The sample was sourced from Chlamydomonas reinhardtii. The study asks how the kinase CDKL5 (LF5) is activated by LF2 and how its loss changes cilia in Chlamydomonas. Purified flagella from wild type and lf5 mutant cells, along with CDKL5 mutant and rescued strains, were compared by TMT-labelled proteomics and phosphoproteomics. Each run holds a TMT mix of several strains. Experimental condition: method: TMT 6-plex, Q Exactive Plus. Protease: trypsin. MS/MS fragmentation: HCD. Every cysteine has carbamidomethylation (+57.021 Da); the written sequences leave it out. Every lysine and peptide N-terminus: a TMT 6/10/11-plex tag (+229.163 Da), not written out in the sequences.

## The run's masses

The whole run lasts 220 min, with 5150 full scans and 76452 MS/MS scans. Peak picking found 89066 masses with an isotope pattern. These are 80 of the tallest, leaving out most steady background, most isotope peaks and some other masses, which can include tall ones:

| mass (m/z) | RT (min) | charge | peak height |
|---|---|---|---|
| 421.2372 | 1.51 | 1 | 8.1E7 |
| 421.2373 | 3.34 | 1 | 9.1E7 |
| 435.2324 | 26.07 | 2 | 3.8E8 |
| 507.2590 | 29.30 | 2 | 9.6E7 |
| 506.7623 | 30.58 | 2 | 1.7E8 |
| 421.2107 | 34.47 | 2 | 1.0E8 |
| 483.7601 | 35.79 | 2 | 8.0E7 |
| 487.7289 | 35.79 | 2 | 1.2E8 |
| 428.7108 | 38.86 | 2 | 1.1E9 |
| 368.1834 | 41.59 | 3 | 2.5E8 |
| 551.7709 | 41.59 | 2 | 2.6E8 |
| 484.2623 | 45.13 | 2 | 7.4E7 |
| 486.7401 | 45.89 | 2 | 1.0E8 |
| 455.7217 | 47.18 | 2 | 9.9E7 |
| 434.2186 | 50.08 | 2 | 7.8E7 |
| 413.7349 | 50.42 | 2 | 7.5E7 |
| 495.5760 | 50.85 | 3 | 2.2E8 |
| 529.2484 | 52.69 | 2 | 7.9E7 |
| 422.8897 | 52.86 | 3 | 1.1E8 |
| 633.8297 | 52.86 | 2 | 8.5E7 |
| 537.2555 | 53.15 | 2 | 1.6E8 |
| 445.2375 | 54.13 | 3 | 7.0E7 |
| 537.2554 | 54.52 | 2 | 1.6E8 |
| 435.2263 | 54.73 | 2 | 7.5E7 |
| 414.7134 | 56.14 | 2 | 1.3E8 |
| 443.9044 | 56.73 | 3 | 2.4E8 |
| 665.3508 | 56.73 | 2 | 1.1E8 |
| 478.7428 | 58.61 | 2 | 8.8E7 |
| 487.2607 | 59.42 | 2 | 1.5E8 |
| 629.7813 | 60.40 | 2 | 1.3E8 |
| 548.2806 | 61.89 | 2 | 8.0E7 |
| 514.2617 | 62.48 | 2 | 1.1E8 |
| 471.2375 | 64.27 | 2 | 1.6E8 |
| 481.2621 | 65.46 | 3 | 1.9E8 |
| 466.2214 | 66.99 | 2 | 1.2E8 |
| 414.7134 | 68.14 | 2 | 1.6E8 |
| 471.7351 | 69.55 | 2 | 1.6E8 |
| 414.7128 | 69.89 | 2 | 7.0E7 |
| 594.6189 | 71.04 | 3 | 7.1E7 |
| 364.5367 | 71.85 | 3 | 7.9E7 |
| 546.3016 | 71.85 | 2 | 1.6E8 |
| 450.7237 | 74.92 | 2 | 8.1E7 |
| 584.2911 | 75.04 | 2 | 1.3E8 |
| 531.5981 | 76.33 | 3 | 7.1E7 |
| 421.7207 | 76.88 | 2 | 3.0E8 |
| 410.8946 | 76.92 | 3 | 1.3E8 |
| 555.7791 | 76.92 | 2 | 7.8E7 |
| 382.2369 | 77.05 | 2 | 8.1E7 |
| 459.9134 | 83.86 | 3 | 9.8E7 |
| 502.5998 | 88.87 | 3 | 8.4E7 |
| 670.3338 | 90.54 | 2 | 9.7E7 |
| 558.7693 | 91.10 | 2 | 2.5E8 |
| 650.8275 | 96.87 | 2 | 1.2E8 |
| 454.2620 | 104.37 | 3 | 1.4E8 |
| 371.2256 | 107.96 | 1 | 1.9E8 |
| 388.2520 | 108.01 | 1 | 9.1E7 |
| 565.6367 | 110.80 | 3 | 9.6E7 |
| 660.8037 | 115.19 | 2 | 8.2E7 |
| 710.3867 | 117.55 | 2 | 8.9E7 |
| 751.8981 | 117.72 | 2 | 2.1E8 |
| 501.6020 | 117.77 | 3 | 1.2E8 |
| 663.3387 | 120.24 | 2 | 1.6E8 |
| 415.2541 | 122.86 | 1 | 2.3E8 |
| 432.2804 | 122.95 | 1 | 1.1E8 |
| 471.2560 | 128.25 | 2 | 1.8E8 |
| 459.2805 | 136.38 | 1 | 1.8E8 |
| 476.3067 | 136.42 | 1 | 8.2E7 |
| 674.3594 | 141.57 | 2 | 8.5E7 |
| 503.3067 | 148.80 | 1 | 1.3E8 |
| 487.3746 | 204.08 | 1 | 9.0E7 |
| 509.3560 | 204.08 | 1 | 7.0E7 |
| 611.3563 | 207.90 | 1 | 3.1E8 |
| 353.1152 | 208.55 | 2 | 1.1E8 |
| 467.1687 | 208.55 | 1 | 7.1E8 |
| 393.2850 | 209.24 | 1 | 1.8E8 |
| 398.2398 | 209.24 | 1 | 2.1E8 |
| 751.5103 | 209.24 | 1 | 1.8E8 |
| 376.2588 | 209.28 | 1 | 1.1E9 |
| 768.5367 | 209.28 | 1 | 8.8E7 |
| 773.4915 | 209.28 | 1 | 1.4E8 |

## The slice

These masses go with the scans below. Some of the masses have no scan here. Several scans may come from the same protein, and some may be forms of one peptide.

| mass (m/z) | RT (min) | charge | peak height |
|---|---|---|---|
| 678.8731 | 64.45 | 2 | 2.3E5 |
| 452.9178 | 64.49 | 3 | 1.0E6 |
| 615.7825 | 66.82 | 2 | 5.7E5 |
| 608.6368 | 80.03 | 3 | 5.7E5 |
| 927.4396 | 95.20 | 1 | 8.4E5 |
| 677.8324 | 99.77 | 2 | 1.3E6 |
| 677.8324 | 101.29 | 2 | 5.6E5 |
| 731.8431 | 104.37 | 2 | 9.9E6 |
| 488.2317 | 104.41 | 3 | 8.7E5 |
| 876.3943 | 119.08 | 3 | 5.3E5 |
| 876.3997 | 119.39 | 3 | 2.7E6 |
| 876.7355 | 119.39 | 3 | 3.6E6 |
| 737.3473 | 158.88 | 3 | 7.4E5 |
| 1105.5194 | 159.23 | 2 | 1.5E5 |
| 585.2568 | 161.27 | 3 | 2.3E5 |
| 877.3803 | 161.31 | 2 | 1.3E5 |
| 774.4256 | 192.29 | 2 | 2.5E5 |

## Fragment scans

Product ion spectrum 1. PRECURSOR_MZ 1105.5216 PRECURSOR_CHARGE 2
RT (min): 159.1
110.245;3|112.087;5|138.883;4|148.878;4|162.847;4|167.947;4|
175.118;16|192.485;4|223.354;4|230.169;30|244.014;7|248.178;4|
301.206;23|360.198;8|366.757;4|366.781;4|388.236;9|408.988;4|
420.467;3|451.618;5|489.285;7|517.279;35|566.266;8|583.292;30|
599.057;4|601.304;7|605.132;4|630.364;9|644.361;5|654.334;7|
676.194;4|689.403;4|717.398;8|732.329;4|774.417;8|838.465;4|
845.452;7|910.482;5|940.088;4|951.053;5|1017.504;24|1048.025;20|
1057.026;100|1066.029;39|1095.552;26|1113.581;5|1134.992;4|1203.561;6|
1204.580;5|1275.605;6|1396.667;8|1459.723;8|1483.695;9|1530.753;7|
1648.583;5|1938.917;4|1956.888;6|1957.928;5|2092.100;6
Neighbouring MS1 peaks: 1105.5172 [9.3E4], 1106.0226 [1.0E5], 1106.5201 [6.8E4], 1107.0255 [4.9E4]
Peptide candidates:
- ASELSGAGDGEALAAPGS(ph)AGGR | firm
From: Uncharacterized protein (CHLRE_01g034500v5, A0A2K3E742)
Peaks accounted for:
110.245;3 ?|112.087;5 immonium R-17|138.883;4 ?|148.878;4 ?|162.847;4 ?|167.947;4 ?|
175.118;16 y_1|192.485;4 ?|223.354;4 ?|230.169;30 cleaved tag|244.014;7 ?|248.178;4 ?|
301.206;23 b_1|360.198;8 y_4|366.757;4 ?|366.781;4 ?|388.236;9 b_2|408.988;4 ?|
420.467;3 ?|451.618;5 ?|489.285;7 a_3|517.279;35 b_3|566.266;8 ?|583.292;30 y_7-98|
599.057;4 ?|601.304;7 ?|605.132;4 ?|630.364;9 b_4|644.361;5 ?|654.334;7 y_8-98|
676.194;4 ?|689.403;4 a_5|717.398;8 b_5|732.329;4 ?|774.417;8 b_6|838.465;4 ?|
845.452;7 b_7|910.482;5 ?|940.088;4 ?|951.053;5 ?|1017.504;24 b_9|1048.025;20 ?|
1057.026;100 ?|1066.029;39 ?|1095.552;26 y_13-98|1113.581;5 ?|1134.992;4 ?|1203.561;6 b_11|
1204.580;5 ?|1275.605;6 ?|1396.667;8 ?|1459.723;8 ?|1483.695;9 ?|1530.753;7 ?|
1648.583;5 ?|1938.917;4 ?|1956.888;6 ?|1957.928;5 ?|2092.100;6 ?

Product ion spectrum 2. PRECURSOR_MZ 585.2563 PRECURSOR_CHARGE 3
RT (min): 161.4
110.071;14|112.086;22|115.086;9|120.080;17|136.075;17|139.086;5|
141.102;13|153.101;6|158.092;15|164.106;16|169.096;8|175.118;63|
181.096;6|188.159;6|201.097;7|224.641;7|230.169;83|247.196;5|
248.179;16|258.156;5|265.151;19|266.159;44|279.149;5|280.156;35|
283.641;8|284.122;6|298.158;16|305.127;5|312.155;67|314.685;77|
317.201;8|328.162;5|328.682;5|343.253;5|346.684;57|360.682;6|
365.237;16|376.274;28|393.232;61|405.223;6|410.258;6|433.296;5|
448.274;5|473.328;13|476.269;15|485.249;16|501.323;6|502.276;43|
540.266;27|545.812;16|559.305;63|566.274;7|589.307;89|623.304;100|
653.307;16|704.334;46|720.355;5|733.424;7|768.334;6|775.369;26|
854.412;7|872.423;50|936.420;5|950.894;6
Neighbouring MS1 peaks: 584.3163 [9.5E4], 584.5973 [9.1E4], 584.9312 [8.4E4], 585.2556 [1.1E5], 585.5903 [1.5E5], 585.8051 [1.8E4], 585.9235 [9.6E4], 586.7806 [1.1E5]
Peptide candidates:
- YM(ox)T(ph)PPADSPFM(ox)R | firm
From: Uncharacterized protein (CHLRE_01g034500v5, A0A2K3E742)
Peaks accounted for:
110.071;14 ?|112.086;22 immonium R-17|115.086;9 ?|120.080;17 immonium F|136.075;17 immonium Y|139.086;5 ?|
141.102;13 ?|153.101;6 ?|158.092;15 y_1-17|164.106;16 ?|169.096;8 ?|175.118;63 y_1|
181.096;6 ?|188.159;6 ?|201.097;7 ?|224.641;7 ?|230.169;83 cleaved tag|247.196;5 ?|
248.179;16 ?|258.156;5 y_2-64|265.151;19 ?|266.159;44 ?|279.149;5 ?|280.156;35 ?|
283.641;8 y_4(2+)|284.122;6 internal PAD|298.158;16 ?|305.127;5 y_2-17|312.155;67 ?|314.685;77 ?|
317.201;8 ?|328.162;5 ?|328.682;5 ?|343.253;5 ?|346.684;57 ?|360.682;6 ?|
365.237;16 a_1|376.274;28 ?|393.232;61 b_1|405.223;6 y_3-64|410.258;6 ?|433.296;5 ?|
448.274;5 ?|473.328;13 ?|476.269;15 b_2-64|485.249;16 ?|501.323;6 ?|502.276;43 y_4-64|
540.266;27 b_2|545.812;16 ?|559.305;63 ?|566.274;7 y_4|589.307;89 y_5-64|623.304;100 b_3-98|
653.307;16 y_5|704.334;46 y_6-64|720.355;5 b_4-98|733.424;7 ?|768.334;6 y_6|775.369;26 y_7-64|
854.412;7 ?|872.423;50 y_8-64|936.420;5 y_8|950.894;6 ?

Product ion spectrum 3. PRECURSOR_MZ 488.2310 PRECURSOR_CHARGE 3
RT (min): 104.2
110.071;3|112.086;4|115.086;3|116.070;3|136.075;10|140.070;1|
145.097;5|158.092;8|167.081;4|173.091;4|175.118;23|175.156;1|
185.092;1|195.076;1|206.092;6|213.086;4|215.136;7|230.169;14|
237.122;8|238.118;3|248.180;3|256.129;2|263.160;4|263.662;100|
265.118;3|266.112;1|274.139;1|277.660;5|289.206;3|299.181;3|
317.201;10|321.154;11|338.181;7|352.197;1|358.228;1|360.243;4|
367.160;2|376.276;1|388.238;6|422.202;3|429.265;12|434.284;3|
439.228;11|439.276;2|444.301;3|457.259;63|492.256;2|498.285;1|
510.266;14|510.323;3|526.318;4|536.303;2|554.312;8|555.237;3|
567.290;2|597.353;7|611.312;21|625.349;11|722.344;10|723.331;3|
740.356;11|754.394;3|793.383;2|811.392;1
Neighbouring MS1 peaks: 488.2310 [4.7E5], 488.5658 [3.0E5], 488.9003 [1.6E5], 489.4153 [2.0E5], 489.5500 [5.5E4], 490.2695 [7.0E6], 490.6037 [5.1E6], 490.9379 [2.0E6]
Peptide candidates:
- SAS(ph)PAETATYR | firm
From: Uncharacterized protein (CHLRE_01g034500v5, A0A2K3E742)
Peaks accounted for:
110.071;3 ?|112.086;4 immonium R-17|115.086;3 ?|116.070;3 ?|136.075;10 immonium Y|140.070;1 ?|
145.097;5 internal TA-28|158.092;8 y_1-17|167.081;4 ?|173.091;4 internal TA|175.118;23 y_1|175.156;1 ?|
185.092;1 ?|195.076;1 ?|206.092;6 ?|213.086;4 ?|215.136;7 ?|230.169;14 cleaved tag|
237.122;8 internal TY-28|238.118;3 ?|248.180;3 ?|256.129;2 internal TAT-18|263.160;4 ?|263.662;100 ?|
265.118;3 internal TY|266.112;1 ?|274.139;1 internal TAT|277.660;5 ?|289.206;3 a_1|299.181;3 ?|
317.201;10 b_1|321.154;11 y_2-17|338.181;7 y_2|352.197;1 ?|358.228;1 ?|360.243;4 a_2|
367.160;2 ?|376.276;1 ?|388.238;6 b_2|422.202;3 y_3-17|429.265;12 ?|434.284;3 ?|
439.228;11 y_3|439.276;2 ?|444.301;3 ?|457.259;63 b_3-98|492.256;2 y_4-18|498.285;1 ?|
510.266;14 y_4|510.323;3 ?|526.318;4 ?|536.303;2 ?|554.312;8 b_4-98|555.237;3 b_3|
567.290;2 ?|597.353;7 ?|611.312;21 y_5|625.349;11 b_5-98|722.344;10 y_6-18|723.331;3 b_5|
740.356;11 y_6|754.394;3 b_6-98|793.383;2 y_7-18|811.392;1 y_7

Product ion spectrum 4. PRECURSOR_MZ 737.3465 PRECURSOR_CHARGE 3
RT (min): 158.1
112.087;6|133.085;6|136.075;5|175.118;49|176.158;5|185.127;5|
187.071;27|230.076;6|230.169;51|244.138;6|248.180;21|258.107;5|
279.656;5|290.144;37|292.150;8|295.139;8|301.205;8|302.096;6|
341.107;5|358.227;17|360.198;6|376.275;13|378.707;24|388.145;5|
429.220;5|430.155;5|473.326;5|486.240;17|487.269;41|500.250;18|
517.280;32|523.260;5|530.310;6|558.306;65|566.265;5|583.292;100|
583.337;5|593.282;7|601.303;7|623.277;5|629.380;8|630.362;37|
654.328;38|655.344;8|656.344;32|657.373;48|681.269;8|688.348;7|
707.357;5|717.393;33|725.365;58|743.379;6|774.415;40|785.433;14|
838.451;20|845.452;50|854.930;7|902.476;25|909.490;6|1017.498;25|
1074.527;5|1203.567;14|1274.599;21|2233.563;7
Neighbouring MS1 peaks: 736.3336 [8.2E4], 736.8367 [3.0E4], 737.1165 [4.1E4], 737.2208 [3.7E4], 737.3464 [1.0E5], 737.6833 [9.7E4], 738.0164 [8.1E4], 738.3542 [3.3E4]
The same neutral mass as scan 1, in a different charge state. The peaks in common include that scan's b_4, b_5, b_6, b_7, b_9, b_11, y_1 and y_4.
Peptide candidates:
- ASELSGAGDGEALAAPGS(ph)AGGR | firm
From: Uncharacterized protein (CHLRE_01g034500v5, A0A2K3E742)
Peaks accounted for:
112.087;6 immonium R-17|133.085;6 ?|136.075;5 ?|175.118;49 y_1|176.158;5 ?|185.127;5 internal AL|
187.071;27 internal GE|230.076;6 internal GDG|230.169;51 cleaved tag|244.138;6 ?|248.180;21 ?|258.107;5 internal GEA|
279.656;5 ?|290.144;37 ?|292.150;8 y_7-98(2+)|295.139;8 ?|301.205;8 b_1|302.096;6 internal DGE|
341.107;5 ?|358.227;17 ?|360.198;6 y_4|376.275;13 ?|378.707;24 ?|388.145;5 ?|
429.220;5 y_5-98|430.155;5 ?|473.326;5 ?|486.240;17 y_6-98|487.269;41 ?|500.250;18 ?|
517.280;32 b_3|523.260;5 ?|530.310;6 ?|558.306;65 ?|566.265;5 ?|583.292;100 y_7-98|
583.337;5 ?|593.282;7 ?|601.303;7 ?|623.277;5 ?|629.380;8 ?|630.362;37 b_4|
654.328;38 y_8-98|655.344;8 ?|656.344;32 ?|657.373;48 ?|681.269;8 y_7|688.348;7 ?|
707.357;5 ?|717.393;33 b_5|725.365;58 y_9-98|743.379;6 ?|774.415;40 b_6|785.433;14 ?|
838.451;20 y_10-98|845.452;50 b_7|854.930;7 ?|902.476;25 b_8|909.490;6 y_11-98|1017.498;25 b_9|
1074.527;5 b_10|1203.567;14 b_11|1274.599;21 b_12|2233.563;7 ?

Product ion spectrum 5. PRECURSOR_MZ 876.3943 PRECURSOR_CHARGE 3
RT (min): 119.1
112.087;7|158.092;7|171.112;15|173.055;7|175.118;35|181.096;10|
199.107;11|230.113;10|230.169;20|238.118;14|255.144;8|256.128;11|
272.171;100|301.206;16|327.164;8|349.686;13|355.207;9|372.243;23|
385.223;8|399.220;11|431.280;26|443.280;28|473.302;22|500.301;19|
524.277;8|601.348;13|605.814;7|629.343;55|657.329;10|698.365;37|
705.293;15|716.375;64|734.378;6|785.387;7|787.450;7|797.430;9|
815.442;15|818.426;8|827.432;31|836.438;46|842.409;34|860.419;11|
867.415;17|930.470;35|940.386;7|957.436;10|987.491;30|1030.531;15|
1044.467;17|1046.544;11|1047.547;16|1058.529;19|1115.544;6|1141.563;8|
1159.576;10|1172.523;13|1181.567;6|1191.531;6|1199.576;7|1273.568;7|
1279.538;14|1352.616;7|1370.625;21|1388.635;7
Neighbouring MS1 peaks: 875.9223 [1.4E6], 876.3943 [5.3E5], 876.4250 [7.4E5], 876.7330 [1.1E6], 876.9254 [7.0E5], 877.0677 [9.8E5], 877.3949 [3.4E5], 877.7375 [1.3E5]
Peptide candidates:
- AAAGESVDGATPTGASDGGASSQT(ph)PR | good
From: Uncharacterized protein (CHLRE_01g034500v5, A0A2K3E742)
Peaks accounted for:
112.087;7 immonium R-17|158.092;7 y_1-17|171.112;15 internal TP-28|173.055;7 internal DG|175.118;35 y_1|181.096;10 internal TP-18|
199.107;11 internal TP|230.113;10 internal GAT|230.169;20 cleaved tag|238.118;14 internal PTG-18|255.144;8 y_2-17|256.128;11 internal PTG|
272.171;100 y_2|301.206;16 b_1|327.164;8 internal GATP|349.686;13 ?|355.207;9 y_3-98|372.243;23 b_2|
385.223;8 ?|399.220;11 ?|431.280;26 ?|443.280;28 b_3|473.302;22 ?|500.301;19 b_4|
524.277;8 ?|601.348;13 a_5|605.814;7 ?|629.343;55 b_5|657.329;10 y_6-98|698.365;37 b_6-18|
705.293;15 ?|716.375;64 b_6|734.378;6 ?|785.387;7 y_8-98|787.450;7 a_7|797.430;9 b_7-18|
815.442;15 b_7|818.426;8 ?|827.432;31 ?|836.438;46 ?|842.409;34 y_9-98|860.419;11 ?|
867.415;17 ?|930.470;35 b_8|940.386;7 y_9|957.436;10 y_10-98|987.491;30 b_9|1030.531;15 a_10|
1044.467;17 y_11-98|1046.544;11 ?|1047.547;16 ?|1058.529;19 b_10|1115.544;6 ?|1141.563;8 b_11-18|
1159.576;10 b_11|1172.523;13 y_13-98|1181.567;6 ?|1191.531;6 ?|1199.576;7 ?|1273.568;7 y_14-98|
1279.538;14 ?|1352.616;7 ?|1370.625;21 y_15-98|1388.635;7 ?

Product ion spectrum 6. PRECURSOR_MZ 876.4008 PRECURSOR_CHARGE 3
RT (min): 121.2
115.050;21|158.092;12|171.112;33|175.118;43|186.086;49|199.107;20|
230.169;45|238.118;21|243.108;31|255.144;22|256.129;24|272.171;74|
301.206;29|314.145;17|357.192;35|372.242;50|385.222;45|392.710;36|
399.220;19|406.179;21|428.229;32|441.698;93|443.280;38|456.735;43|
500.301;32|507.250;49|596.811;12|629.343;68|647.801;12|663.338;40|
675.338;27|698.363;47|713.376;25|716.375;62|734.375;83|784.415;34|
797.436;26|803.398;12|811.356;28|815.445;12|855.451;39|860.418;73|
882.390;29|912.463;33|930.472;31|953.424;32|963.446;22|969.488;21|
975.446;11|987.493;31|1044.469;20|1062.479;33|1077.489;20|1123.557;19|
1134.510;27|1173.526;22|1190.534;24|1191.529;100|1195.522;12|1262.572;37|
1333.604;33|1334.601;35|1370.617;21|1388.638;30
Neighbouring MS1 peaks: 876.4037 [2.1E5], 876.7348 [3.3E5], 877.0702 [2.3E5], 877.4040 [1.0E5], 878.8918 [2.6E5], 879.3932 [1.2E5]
Same precursor as scan 5, but 2 min later. A modification may sit on another residue here, which would move the fragments between the two sites. Shared peaks include that scan's b_4, b_5, b_6, b_7, b_8, b_9, y_1 and y_2.
Peptide candidates:
- AAAGESVDGAT(ph)PTGASDGGASSQTPR | firm
From: Uncharacterized protein (CHLRE_01g034500v5, A0A2K3E742)
Peaks accounted for:
115.050;21 internal GG|158.092;12 y_1-17|171.112;33 internal PT-28|175.118;43 y_1|186.086;49 internal GGA|199.107;20 internal PT|
230.169;45 cleaved tag|238.118;21 internal PTG-18|243.108;31 ?|255.144;22 y_2-17|256.129;24 internal PTG|272.171;74 y_2|
301.206;29 b_1|314.145;17 ?|357.192;35 ?|372.242;50 b_2|385.222;45 ?|392.710;36 ?|
399.220;19 ?|406.179;21 ?|428.229;32 ?|441.698;93 ?|443.280;38 b_3|456.735;43 ?|
500.301;32 b_4|507.250;49 ?|596.811;12 ?|629.343;68 b_5|647.801;12 ?|663.338;40 ?|
675.338;27 y_6|698.363;47 b_6-18|713.376;25 ?|716.375;62 b_6|734.375;83 ?|784.415;34 ?|
797.436;26 b_7-18|803.398;12 y_8|811.356;28 ?|815.445;12 b_7|855.451;39 ?|860.418;73 y_9|
882.390;29 ?|912.463;33 b_8-18|930.472;31 b_8|953.424;32 ?|963.446;22 ?|969.488;21 b_9-18|
975.446;11 y_10|987.493;31 b_9|1044.469;20 y_11-18|1062.479;33 y_11|1077.489;20 ?|1123.557;19 ?|
1134.510;27 ?|1173.526;22 ?|1190.534;24 y_13|1191.529;100 ?|1195.522;12 ?|1262.572;37 ?|
1333.604;33 ?|1334.601;35 ?|1370.617;21 y_15-18|1388.638;30 y_15

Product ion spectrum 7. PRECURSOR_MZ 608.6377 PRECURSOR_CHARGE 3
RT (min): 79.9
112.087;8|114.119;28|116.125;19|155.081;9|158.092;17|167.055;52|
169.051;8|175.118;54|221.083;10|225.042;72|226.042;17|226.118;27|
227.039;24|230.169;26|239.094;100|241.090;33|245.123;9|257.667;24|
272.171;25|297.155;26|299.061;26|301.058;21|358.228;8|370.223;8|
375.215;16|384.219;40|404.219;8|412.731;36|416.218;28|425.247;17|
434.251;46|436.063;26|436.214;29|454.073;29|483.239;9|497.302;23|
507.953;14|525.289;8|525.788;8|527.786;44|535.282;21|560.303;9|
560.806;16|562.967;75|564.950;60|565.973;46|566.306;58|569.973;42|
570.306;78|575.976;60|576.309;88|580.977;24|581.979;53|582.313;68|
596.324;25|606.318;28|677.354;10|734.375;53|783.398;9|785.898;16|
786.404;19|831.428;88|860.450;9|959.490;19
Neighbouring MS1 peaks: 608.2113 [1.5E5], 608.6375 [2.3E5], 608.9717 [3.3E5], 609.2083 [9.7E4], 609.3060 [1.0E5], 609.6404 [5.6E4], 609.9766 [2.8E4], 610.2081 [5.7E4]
Peptide candidates:
- QRPSS(ph)GAPGAAVSSSR | fair
- QRPS(ph)SGAPGAAVSSSR | speculative
The doubt is over which residue is modified.
From: Uncharacterized protein (CHLRE_01g034500v5, A0A2K3E742)
Fragments explained for the leading candidate:
112.087;8 immonium R-17|114.119;28 ?|116.125;19 ?|155.081;9 ?|158.092;17 y_1-17|167.055;52 ?|
169.051;8 ?|175.118;54 y_1|221.083;10 ?|225.042;72 ?|226.042;17 ?|226.118;27 internal GAP|
227.039;24 ?|230.169;26 cleaved tag|239.094;100 ?|241.090;33 ?|245.123;9 y_2-17|257.667;24 b_2(2+)|
272.171;25 ?|297.155;26 internal APGA|299.061;26 ?|301.058;21 ?|358.228;8 b_1|370.223;8 ?|
375.215;16 ?|384.219;40 b_5-98(2+)|404.219;8 ?|412.731;36 b_6-98(2+)|416.218;28 y_9(2+)|425.247;17 ?|
434.251;46 ?|436.063;26 ?|436.214;29 y_4|454.073;29 ?|483.239;9 ?|497.302;23 b_2-17|
507.953;14 ?|525.289;8 b_9-98(2+)|525.788;8 b_9-98(2+)+i|527.786;44 ?|535.282;21 y_5|560.303;9 ?|
560.806;16 b_10-98(2+)|562.967;75 ?|564.950;60 ?|565.973;46 ?|566.306;58 ?|569.973;42 ?|
570.306;78 ?|575.976;60 p-98(3+)|576.309;88 p-98(3+)+i|580.977;24 ?|581.979;53 ?|582.313;68 ?|
596.324;25 b_11-98(2+)|606.318;28 y_6|677.354;10 y_7|734.375;53 y_8|783.398;9 ?|785.898;16 ?|
786.404;19 ?|831.428;88 y_9|860.450;9 ?|959.490;19 y_11

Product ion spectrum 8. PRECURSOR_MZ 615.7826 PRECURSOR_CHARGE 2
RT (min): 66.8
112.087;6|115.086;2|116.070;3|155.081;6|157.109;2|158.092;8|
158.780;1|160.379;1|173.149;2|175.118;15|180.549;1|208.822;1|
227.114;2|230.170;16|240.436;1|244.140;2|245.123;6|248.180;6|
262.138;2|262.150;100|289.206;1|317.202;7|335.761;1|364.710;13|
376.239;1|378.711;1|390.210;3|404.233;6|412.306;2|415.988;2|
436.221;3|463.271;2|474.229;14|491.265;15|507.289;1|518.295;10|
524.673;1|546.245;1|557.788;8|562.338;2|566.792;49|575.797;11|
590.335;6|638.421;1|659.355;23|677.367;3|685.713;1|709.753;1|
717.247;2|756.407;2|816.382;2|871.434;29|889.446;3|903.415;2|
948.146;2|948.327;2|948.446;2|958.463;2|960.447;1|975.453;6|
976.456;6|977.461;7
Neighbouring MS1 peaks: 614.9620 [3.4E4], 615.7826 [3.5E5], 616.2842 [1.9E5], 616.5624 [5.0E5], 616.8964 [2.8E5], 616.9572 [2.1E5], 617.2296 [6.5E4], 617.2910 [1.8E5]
Peptide candidates:
- SSSVS(ph)PDSR | firm
From: Uncharacterized protein (CHLRE_01g034500v5, A0A2K3E742)
Peaks accounted for:
112.087;6 immonium R-17|115.086;2 ?|116.070;3 ?|155.081;6 ?|157.109;2 y_1-18|158.092;8 y_1-17|
158.780;1 ?|160.379;1 ?|173.149;2 ?|175.118;15 y_1|180.549;1 ?|208.822;1 ?|
227.114;2 ?|230.170;16 cleaved tag|240.436;1 ?|244.140;2 y_2-18|245.123;6 y_2-17|248.180;6 ?|
262.138;2 ?|262.150;100 y_2|289.206;1 a_1|317.202;7 b_1|335.761;1 ?|364.710;13 ?|
376.239;1 a_2|378.711;1 ?|390.210;3 ?|404.233;6 b_2|412.306;2 ?|415.988;2 ?|
436.221;3 ?|463.271;2 a_3|474.229;14 y_4|491.265;15 b_3|507.289;1 ?|518.295;10 ?|
524.673;1 ?|546.245;1 ?|557.788;8 ?|562.338;2 a_4|566.792;49 p-98(2+)|575.797;11 ?|
590.335;6 b_4|638.421;1 ?|659.355;23 b_5-98|677.367;3 ?|685.713;1 ?|709.753;1 ?|
717.247;2 ?|756.407;2 b_6-98|816.382;2 y_8-98|871.434;29 b_7-98|889.446;3 ?|903.415;2 ?|
948.146;2 ?|948.327;2 ?|948.446;2 ?|958.463;2 b_8-98|960.447;1 ?|975.453;6 ?|
976.456;6 ?|977.461;7 ?

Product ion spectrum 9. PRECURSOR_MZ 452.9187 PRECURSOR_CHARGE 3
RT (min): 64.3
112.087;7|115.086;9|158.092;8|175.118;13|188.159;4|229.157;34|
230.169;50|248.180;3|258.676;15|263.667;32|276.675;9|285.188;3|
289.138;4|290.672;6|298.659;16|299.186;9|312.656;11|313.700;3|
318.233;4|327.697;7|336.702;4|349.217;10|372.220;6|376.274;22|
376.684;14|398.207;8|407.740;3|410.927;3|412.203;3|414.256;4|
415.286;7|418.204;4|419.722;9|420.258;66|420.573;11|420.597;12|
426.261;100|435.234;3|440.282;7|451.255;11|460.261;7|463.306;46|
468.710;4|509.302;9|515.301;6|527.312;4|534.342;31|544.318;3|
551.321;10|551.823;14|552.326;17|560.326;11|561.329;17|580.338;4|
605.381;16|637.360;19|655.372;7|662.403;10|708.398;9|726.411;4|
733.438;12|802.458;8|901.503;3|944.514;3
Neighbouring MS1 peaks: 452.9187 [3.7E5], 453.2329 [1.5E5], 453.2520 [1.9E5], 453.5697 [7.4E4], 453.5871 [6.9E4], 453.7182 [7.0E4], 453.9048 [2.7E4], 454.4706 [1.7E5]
Peptide candidates:
- ARS(ph)AGAASK | firm
From: Uncharacterized protein (CHLRE_01g034500v5, A0A2K3E742)
Peaks accounted for:
112.087;7 immonium R-17|115.086;9 ?|158.092;8 ?|175.118;13 ?|188.159;4 ?|229.157;34 b_2(2+)|
230.169;50 cleaved tag|248.180;3 ?|258.676;15 ?|263.667;32 b_3-98(2+)|276.675;9 ?|285.188;3 ?|
289.138;4 ?|290.672;6 ?|298.659;16 ?|299.186;9 b_4-98(2+)|312.656;11 b_3(2+)|313.700;3 ?|
318.233;4 ?|327.697;7 b_5-98(2+)|336.702;4 ?|349.217;10 ?|372.220;6 ?|376.274;22 y_1|
376.684;14 b_5(2+)|398.207;8 ?|407.740;3 ?|410.927;3 ?|412.203;3 b_6(2+)|414.256;4 ?|
415.286;7 ?|418.204;4 ?|419.722;9 ?|420.258;66 p-98(3+)|420.573;11 ?|420.597;12 ?|
426.261;100 ?|435.234;3 ?|440.282;7 b_2-17|451.255;11 ?|460.261;7 ?|463.306;46 y_2|
468.710;4 ?|509.302;9 ?|515.301;6 ?|527.312;4 ?|534.342;31 y_3|544.318;3 ?|
551.321;10 ?|551.823;14 ?|552.326;17 ?|560.326;11 ?|561.329;17 ?|580.338;4 ?|
605.381;16 y_4|637.360;19 ?|655.372;7 ?|662.403;10 y_5|708.398;9 ?|726.411;4 ?|
733.438;12 y_6|802.458;8 y_7-98|901.503;3 ?|944.514;3 ?

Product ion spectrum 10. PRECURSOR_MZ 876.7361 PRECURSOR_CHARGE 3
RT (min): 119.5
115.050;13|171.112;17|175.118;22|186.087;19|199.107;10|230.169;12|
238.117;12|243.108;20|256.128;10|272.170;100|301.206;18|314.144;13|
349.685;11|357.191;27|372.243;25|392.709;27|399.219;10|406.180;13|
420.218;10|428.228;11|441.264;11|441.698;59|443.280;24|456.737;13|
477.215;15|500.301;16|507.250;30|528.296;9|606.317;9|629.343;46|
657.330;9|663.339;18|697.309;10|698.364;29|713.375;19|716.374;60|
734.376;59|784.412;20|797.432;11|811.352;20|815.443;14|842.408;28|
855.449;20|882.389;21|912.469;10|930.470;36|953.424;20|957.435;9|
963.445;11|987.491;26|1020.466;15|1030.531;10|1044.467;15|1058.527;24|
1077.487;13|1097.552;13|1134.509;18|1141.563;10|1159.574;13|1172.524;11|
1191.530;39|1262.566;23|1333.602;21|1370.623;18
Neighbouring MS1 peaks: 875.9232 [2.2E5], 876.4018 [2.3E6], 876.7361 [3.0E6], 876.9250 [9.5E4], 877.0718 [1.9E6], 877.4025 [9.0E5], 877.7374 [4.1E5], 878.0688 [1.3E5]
Peptide candidates:
- AAAGESVDGATPTGASDGGASSQT(ph)PR via the M+1 peak | fair
- AAAGESVDGATPTGASDGGAS(ph)SQTPR via the M+1 peak | speculative
- AAAGESVDGATPTGASDGGASS(ph)QTPR via the M+1 peak | speculative
The doubt is over which residue is modified.
From: Uncharacterized protein (CHLRE_01g034500v5, A0A2K3E742)
Fragments explained for the leading candidate:
115.050;13 internal GG|171.112;17 internal TP-28|175.118;22 y_1|186.087;19 internal GGA|199.107;10 internal TP|230.169;12 cleaved tag|
238.117;12 internal PTG-18|243.108;20 ?|256.128;10 internal PTG|272.170;100 y_2|301.206;18 b_1|314.144;13 ?|
349.685;11 ?|357.191;27 ?|372.243;25 b_2|392.709;27 ?|399.219;10 ?|406.180;13 ?|
420.218;10 ?|428.228;11 ?|441.264;11 ?|441.698;59 ?|443.280;24 b_3|456.737;13 ?|
477.215;15 ?|500.301;16 b_4|507.250;30 ?|528.296;9 ?|606.317;9 ?|629.343;46 b_5|
657.330;9 y_6-98|663.339;18 ?|697.309;10 ?|698.364;29 b_6-18|713.375;19 ?|716.374;60 b_6|
734.376;59 ?|784.412;20 ?|797.432;11 b_7-18|811.352;20 ?|815.443;14 b_7|842.408;28 y_9-98|
855.449;20 ?|882.389;21 ?|912.469;10 ?|930.470;36 b_8|953.424;20 ?|957.435;9 y_10-98|
963.445;11 ?|987.491;26 b_9|1020.466;15 ?|1030.531;10 a_10|1044.467;15 y_11-98|1058.527;24 b_10|
1077.487;13 ?|1097.552;13 ?|1134.509;18 ?|1141.563;10 b_11-18|1159.574;13 b_11|1172.524;11 y_13-98|
1191.530;39 ?|1262.566;23 ?|1333.602;21 ?|1370.623;18 y_15-98

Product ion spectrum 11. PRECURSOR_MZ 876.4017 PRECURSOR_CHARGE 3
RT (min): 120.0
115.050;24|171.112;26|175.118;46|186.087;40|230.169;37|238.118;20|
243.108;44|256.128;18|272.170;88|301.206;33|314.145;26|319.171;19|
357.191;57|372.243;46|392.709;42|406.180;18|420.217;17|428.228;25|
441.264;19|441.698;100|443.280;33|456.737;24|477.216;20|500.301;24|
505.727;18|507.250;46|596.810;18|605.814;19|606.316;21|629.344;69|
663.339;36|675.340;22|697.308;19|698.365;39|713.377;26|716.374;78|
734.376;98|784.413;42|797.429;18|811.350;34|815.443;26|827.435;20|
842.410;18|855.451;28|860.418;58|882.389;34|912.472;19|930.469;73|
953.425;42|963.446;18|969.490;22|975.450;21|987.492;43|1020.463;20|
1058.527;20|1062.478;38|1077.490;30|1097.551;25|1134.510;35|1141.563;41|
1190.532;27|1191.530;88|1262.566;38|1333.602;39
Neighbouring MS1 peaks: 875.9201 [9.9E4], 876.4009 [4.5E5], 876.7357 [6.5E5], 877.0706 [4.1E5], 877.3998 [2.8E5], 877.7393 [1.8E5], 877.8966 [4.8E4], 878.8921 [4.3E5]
The same precursor as scan 6. Shared peaks include scan 6's b_9, y_1, y_2, y_6, y_9, y_10, y_11 and y_13.
Peptide candidates:
- AAAGESVDGAT(ph)PTGASDGGASSQTPR | good
- AAAGESVDGATPT(ph)GASDGGASSQTPR | speculative
The doubt is over which residue is modified.
From: Uncharacterized protein (CHLRE_01g034500v5, A0A2K3E742)
Fragments explained for the leading candidate:
115.050;24 ?|171.112;26 ?|175.118;46 y_1|186.087;40 internal GGA|230.169;37 cleaved tag|238.118;20 internal PTG-18|
243.108;44 ?|256.128;18 internal PTG|272.170;88 y_2|301.206;33 b_1|314.145;26 ?|319.171;19 ?|
357.191;57 ?|372.243;46 b_2|392.709;42 ?|406.180;18 ?|420.217;17 ?|428.228;25 ?|
441.264;19 ?|441.698;100 ?|443.280;33 b_3|456.737;24 ?|477.216;20 ?|500.301;24 b_4|
505.727;18 ?|507.250;46 ?|596.810;18 ?|605.814;19 ?|606.316;21 ?|629.344;69 b_5|
663.339;36 ?|675.340;22 y_6|697.308;19 ?|698.365;39 b_6-18|713.377;26 ?|716.374;78 b_6|
734.376;98 ?|784.413;42 ?|797.429;18 b_7-18|811.350;34 ?|815.443;26 b_7|827.435;20 ?|
842.410;18 y_9-18|855.451;28 ?|860.418;58 y_9|882.389;34 ?|912.472;19 ?|930.469;73 b_8|
953.425;42 ?|963.446;18 ?|969.490;22 ?|975.450;21 y_10|987.492;43 b_9|1020.463;20 ?|
1058.527;20 b_10|1062.478;38 y_11|1077.490;30 ?|1097.551;25 ?|1134.510;35 ?|1141.563;41 b_11-98|
1190.532;27 y_13|1191.530;88 ?|1262.566;38 ?|1333.602;39 ?

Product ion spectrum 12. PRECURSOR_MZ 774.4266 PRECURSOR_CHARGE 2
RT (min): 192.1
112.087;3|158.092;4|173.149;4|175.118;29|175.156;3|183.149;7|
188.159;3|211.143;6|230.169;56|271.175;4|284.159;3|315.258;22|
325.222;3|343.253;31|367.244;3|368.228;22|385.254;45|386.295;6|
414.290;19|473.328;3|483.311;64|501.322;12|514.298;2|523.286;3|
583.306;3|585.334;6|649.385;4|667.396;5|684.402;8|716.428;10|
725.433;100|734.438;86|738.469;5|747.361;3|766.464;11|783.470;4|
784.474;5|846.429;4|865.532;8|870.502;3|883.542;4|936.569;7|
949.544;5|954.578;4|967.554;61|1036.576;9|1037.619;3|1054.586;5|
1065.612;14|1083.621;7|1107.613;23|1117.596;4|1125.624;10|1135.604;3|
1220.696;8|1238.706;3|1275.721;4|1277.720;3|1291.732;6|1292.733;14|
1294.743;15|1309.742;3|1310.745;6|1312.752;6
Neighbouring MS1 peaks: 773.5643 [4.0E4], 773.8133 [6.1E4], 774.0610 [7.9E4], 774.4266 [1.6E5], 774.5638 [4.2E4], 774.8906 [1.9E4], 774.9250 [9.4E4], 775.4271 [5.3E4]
Peptide candidates:
- LAS(ph)PSVVAEPLR | firm
From: Uncharacterized protein (CHLRE_01g034500v5, A0A2K3E742)
Peaks accounted for:
112.087;3 immonium R-17|158.092;4 y_1-17|173.149;4 ?|175.118;29 y_1|175.156;3 ?|183.149;7 internal PL-28|
188.159;3 ?|211.143;6 internal PL|230.169;56 cleaved tag|271.175;4 y_2-17|284.159;3 internal PSV|315.258;22 a_1|
325.222;3 ?|343.253;31 b_1|367.244;3 y_3-18|368.228;22 y_3-17|385.254;45 y_3|386.295;6 a_2|
414.290;19 b_2|473.328;3 ?|483.311;64 b_3-98|501.322;12 ?|514.298;2 y_4|523.286;3 ?|
583.306;3 internal PSVVAE|585.334;6 y_5|649.385;4 ?|667.396;5 b_5-98|684.402;8 y_6|716.428;10 ?|
725.433;100 p-98(2+)|734.438;86 ?|738.469;5 ?|747.361;3 b_5-18|766.464;11 b_6-98|783.470;4 y_7|
784.474;5 ?|846.429;4 b_6-18|865.532;8 b_7-98|870.502;3 y_8|883.542;4 ?|936.569;7 b_8-98|
949.544;5 y_9-18|954.578;4 ?|967.554;61 y_9|1036.576;9 y_10-98|1037.619;3 ?|1054.586;5 ?|
1065.612;14 b_9-98|1083.621;7 ?|1107.613;23 y_11-98|1117.596;4 ?|1125.624;10 ?|1135.604;3 ?|
1220.696;8 ?|1238.706;3 ?|1275.721;4 ?|1277.720;3 ?|1291.732;6 ?|1292.733;14 ?|
1294.743;15 ?|1309.742;3 ?|1310.745;6 ?|1312.752;6 ?

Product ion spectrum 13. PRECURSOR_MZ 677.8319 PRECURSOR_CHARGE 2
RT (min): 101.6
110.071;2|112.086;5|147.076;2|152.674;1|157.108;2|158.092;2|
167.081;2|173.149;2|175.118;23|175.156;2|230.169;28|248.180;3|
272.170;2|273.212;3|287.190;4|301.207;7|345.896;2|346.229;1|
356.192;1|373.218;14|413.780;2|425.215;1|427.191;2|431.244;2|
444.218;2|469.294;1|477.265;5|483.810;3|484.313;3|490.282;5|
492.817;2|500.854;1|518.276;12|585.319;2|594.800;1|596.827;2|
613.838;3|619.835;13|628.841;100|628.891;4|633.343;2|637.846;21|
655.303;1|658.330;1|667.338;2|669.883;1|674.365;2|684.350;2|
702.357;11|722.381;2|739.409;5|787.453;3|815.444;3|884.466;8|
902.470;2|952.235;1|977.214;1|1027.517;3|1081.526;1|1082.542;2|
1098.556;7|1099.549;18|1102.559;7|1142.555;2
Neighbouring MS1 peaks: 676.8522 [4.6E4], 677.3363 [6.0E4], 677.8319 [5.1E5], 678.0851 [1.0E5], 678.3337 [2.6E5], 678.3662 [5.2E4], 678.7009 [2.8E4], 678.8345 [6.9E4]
Peptide candidates:
- GSGSPSLS(ph)PTR | firm
From: Uncharacterized protein (CHLRE_01g034500v5, A0A2K3E742)
Peaks accounted for:
110.071;2 ?|112.086;5 immonium R-17|147.076;2 ?|152.674;1 ?|157.108;2 y_1-18|158.092;2 y_1-17|
167.081;2 ?|173.149;2 ?|175.118;23 y_1|175.156;2 ?|230.169;28 cleaved tag|248.180;3 ?|
272.170;2 ?|273.212;3 ?|287.190;4 b_1|301.207;7 ?|345.896;2 ?|346.229;1 a_2|
356.192;1 y_3-17|373.218;14 y_3|413.780;2 ?|425.215;1 ?|427.191;2 ?|431.244;2 b_3|
444.218;2 ?|469.294;1 ?|477.265;5 ?|483.810;3 ?|484.313;3 ?|490.282;5 a_4|
492.817;2 ?|500.854;1 ?|518.276;12 b_4|585.319;2 ?|594.800;1 ?|596.827;2 ?|
613.838;3 ?|619.835;13 ?|628.841;100 p-98(2+)|628.891;4 ?|633.343;2 ?|637.846;21 ?|
655.303;1 ?|658.330;1 ?|667.338;2 ?|669.883;1 ?|674.365;2 a_6|684.350;2 b_6-18|
702.357;11 b_6|722.381;2 ?|739.409;5 y_7-98|787.453;3 a_7|815.444;3 b_7|884.466;8 b_8-98|
902.470;2 ?|952.235;1 ?|977.214;1 ?|1027.517;3 ?|1081.526;1 ?|1082.542;2 ?|
1098.556;7 ?|1099.549;18 ?|1102.559;7 ?|1142.555;2 ?

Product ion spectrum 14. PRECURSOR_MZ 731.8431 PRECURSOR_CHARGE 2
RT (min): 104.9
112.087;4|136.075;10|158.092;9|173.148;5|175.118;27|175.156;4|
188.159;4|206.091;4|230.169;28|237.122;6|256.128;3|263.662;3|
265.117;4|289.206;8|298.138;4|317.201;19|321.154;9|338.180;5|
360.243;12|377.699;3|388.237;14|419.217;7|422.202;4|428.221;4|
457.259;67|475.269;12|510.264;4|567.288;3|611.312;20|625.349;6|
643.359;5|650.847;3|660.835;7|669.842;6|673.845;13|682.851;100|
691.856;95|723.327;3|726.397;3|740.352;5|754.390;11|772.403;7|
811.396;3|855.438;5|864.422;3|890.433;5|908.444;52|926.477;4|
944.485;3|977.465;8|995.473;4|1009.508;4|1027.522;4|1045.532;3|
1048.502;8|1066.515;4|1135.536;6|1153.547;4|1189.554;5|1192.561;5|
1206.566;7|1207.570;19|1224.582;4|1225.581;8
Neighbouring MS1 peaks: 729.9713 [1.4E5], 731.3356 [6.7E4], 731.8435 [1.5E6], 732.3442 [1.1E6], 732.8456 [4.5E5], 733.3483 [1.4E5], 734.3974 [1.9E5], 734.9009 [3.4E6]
The same neutral mass as scan 3, at another charge. Recurring here: that scan's b_2, b_5, y_1, y_2, y_4, y_5, y_6 and y_7.
Peptide candidates:
- SAS(ph)PAETATYR | firm
From: Uncharacterized protein (CHLRE_01g034500v5, A0A2K3E742)
Peaks accounted for:
112.087;4 immonium R-17|136.075;10 immonium Y|158.092;9 y_1-17|173.148;5 ?|175.118;27 y_1|175.156;4 ?|
188.159;4 ?|206.091;4 ?|230.169;28 cleaved tag|237.122;6 internal TY-28|256.128;3 ?|263.662;3 ?|
265.117;4 internal TY|289.206;8 a_1|298.138;4 internal PAE|317.201;19 b_1|321.154;9 y_2-17|338.180;5 y_2|
360.243;12 a_2|377.699;3 ?|388.237;14 b_2|419.217;7 ?|422.202;4 y_3-17|428.221;4 ?|
457.259;67 b_3-98|475.269;12 ?|510.264;4 y_4|567.288;3 ?|611.312;20 y_5|625.349;6 b_5-98|
643.359;5 ?|650.847;3 ?|660.835;7 ?|669.842;6 ?|673.845;13 ?|682.851;100 p-98(2+)|
691.856;95 ?|723.327;3 b_5|726.397;3 ?|740.352;5 y_6|754.390;11 b_6-98|772.403;7 ?|
811.396;3 y_7|855.438;5 b_7-98|864.422;3 ?|890.433;5 y_8-18|908.444;52 y_8|926.477;4 b_8-98|
944.485;3 ?|977.465;8 y_9-98|995.473;4 ?|1009.508;4 ?|1027.522;4 b_9-98|1045.532;3 ?|
1048.502;8 y_10-98|1066.515;4 ?|1135.536;6 ?|1153.547;4 ?|1189.554;5 ?|1192.561;5 ?|
1206.566;7 ?|1207.570;19 ?|1224.582;4 ?|1225.581;8 ?

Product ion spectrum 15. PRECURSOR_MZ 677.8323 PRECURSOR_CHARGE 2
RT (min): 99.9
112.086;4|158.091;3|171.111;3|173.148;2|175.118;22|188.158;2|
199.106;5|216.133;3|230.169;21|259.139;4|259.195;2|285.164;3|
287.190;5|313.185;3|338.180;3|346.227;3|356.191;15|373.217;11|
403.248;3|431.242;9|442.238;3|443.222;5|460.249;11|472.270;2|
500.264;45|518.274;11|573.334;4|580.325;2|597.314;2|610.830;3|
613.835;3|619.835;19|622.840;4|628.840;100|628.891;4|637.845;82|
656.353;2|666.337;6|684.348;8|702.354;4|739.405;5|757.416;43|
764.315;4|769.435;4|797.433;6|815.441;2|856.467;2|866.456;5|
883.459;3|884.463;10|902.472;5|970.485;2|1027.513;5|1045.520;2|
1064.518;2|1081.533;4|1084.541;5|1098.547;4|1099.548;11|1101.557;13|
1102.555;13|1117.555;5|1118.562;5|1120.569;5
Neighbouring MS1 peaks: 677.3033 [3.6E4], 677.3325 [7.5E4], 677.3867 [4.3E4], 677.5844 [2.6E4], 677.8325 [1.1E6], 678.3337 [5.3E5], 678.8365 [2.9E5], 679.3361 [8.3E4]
The same precursor as scan 13, but 2 min earlier. A modification may sit on another residue here, which would move the fragments between the two sites. Shared peaks include that scan's b_1, b_3, y_1 and y_3.
Peptide candidates:
- GSGS(ph)PSLSPTR | firm
From: Uncharacterized protein (CHLRE_01g034500v5, A0A2K3E742)
Peaks accounted for:
112.086;4 immonium R-17|158.091;3 y_1-17|171.111;3 internal PT-28|173.148;2 ?|175.118;22 y_1|188.158;2 ?|
199.106;5 internal PT|216.133;3 ?|230.169;21 cleaved tag|259.139;4 y_2-17|259.195;2 a_1|285.164;3 ?|
287.190;5 b_1|313.185;3 ?|338.180;3 ?|346.227;3 a_2|356.191;15 y_3-17|373.217;11 y_3|
403.248;3 a_3|431.242;9 b_3|442.238;3 y_4-18|443.222;5 y_4-17|460.249;11 y_4|472.270;2 ?|
500.264;45 b_4-98|518.274;11 ?|573.334;4 y_5|580.325;2 ?|597.314;2 b_5-98|610.830;3 ?|
613.835;3 ?|619.835;19 ?|622.840;4 ?|628.840;100 p-98(2+)|628.891;4 ?|637.845;82 ?|
656.353;2 ?|666.337;6 ?|684.348;8 b_6-98|702.354;4 ?|739.405;5 y_7-18|757.416;43 y_7|
764.315;4 b_6-18|769.435;4 ?|797.433;6 b_7-98|815.441;2 ?|856.467;2 ?|866.456;5 ?|
883.459;3 y_9-98|884.463;10 b_8-98|902.472;5 ?|970.485;2 y_10-98|1027.513;5 ?|1045.520;2 ?|
1064.518;2 ?|1081.533;4 ?|1084.541;5 ?|1098.547;4 ?|1099.548;11 ?|1101.557;13 ?|
1102.555;13 ?|1117.555;5 ?|1118.562;5 ?|1120.569;5 ?

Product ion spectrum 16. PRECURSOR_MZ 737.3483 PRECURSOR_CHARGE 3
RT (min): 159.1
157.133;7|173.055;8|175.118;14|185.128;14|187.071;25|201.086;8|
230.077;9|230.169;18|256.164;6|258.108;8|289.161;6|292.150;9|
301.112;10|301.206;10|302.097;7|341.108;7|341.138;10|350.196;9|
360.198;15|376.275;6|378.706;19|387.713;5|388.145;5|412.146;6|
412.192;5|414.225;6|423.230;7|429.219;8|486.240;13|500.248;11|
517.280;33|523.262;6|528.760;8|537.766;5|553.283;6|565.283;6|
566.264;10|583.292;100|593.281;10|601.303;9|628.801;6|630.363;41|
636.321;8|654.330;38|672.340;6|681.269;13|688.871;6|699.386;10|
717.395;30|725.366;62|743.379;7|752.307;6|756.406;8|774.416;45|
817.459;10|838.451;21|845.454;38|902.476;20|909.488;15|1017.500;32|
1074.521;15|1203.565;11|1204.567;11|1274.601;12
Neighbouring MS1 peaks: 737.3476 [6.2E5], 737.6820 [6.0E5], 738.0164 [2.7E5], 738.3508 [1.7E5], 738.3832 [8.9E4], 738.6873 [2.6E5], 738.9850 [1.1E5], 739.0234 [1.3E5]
The same precursor as scan 4. The peaks in common include scan 4's b_8, b_9, b_10, b_11, b_12, y_1, y_4 and y_7.
Peptide candidates:
- ASELSGAGDGEALAAPGS(ph)AGGR | firm
From: Uncharacterized protein (CHLRE_01g034500v5, A0A2K3E742)
Peaks accounted for:
157.133;7 internal AL-28|173.055;8 internal GD|175.118;14 y_1|185.128;14 internal AL|187.071;25 internal GE|201.086;8 internal EA|
230.077;9 internal GDG|230.169;18 cleaved tag|256.164;6 internal ALA|258.108;8 internal GEA|289.161;6 y_3|292.150;9 y_7-98(2+)|
301.112;10 internal GAGD|301.206;10 b_1|302.097;7 internal DGE|341.108;7 ?|341.138;10 y_7(2+)|350.196;9 ?|
360.198;15 y_4|376.275;6 ?|378.706;19 ?|387.713;5 ?|388.145;5 ?|412.146;6 ?|
412.192;5 ?|414.225;6 ?|423.230;7 ?|429.219;8 y_5-98|486.240;13 y_6-98|500.248;11 ?|
517.280;33 b_3|523.262;6 ?|528.760;8 ?|537.766;5 ?|553.283;6 ?|565.283;6 ?|
566.264;10 ?|583.292;100 y_7-98|593.281;10 ?|601.303;9 ?|628.801;6 ?|630.363;41 b_4|
636.321;8 ?|654.330;38 y_8-98|672.340;6 ?|681.269;13 y_7|688.871;6 ?|699.386;10 b_5-18|
717.395;30 b_5|725.366;62 y_9-98|743.379;7 ?|752.307;6 y_8|756.406;8 b_6-18|774.416;45 b_6|
817.459;10 a_7|838.451;21 y_10-98|845.454;38 b_7|902.476;20 b_8|909.488;15 y_11-98|1017.500;32 b_9|
1074.521;15 b_10|1203.565;11 b_11|1204.567;11 b_11+i|1274.601;12 b_12

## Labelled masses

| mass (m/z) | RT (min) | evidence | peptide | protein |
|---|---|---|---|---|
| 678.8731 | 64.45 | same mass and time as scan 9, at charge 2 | ARS(ph)AGAASK | Uncharacterized protein (A0A2K3E742) |
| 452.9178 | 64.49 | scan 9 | ARS(ph)AGAASK | Uncharacterized protein (A0A2K3E742) |
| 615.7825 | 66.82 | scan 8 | SSSVS(ph)PDSR | Uncharacterized protein (A0A2K3E742) |
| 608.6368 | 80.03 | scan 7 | QRPSS(ph)GAPGAAVSSSR (site uncertain) | Uncharacterized protein (A0A2K3E742) |
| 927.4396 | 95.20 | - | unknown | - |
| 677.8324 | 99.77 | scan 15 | GSGS(ph)PSLSPTR | Uncharacterized protein (A0A2K3E742) |
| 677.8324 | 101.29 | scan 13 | GSGSPSLS(ph)PTR | Uncharacterized protein (A0A2K3E742) |
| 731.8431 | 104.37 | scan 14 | SAS(ph)PAETATYR | Uncharacterized protein (A0A2K3E742) |
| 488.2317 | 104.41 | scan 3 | SAS(ph)PAETATYR | Uncharacterized protein (A0A2K3E742) |
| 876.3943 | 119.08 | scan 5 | AAAGESVDGATPTGASDGGASSQT(ph)PR | Uncharacterized protein (A0A2K3E742) |
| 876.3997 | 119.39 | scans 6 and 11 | AAAGESVDGAT(ph)PTGASDGGASSQTPR | Uncharacterized protein (A0A2K3E742) |
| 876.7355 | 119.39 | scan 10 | AAAGESVDGATPTGASDGGASSQT(ph)PR via the M+1 peak (site uncertain) | Uncharacterized protein (A0A2K3E742) |
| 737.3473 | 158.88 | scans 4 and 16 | ASELSGAGDGEALAAPGS(ph)AGGR | Uncharacterized protein (A0A2K3E742) |
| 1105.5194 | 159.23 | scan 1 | ASELSGAGDGEALAAPGS(ph)AGGR | Uncharacterized protein (A0A2K3E742) |
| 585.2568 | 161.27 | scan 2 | YM(ox)T(ph)PPADSPFM(ox)R | Uncharacterized protein (A0A2K3E742) |
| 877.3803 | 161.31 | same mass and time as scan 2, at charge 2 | YM(ox)T(ph)PPADSPFM(ox)R | Uncharacterized protein (A0A2K3E742) |
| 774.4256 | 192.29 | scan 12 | LAS(ph)PSVVAEPLR | Uncharacterized protein (A0A2K3E742) |

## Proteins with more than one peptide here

- Scans 1, 2, 3, 4, 5, 6, 7, 8, 9, 10, 11, 12, 13, 14, 15 and 16: 9 peptides of Uncharacterized protein (CHLRE_01g034500v5, A0A2K3E742). These scans cover residues 301-323, 852-899, 1491-1501, 1991-2006, 2302-2313, 2389-2397 and 2442-2450 of its 4587 residues.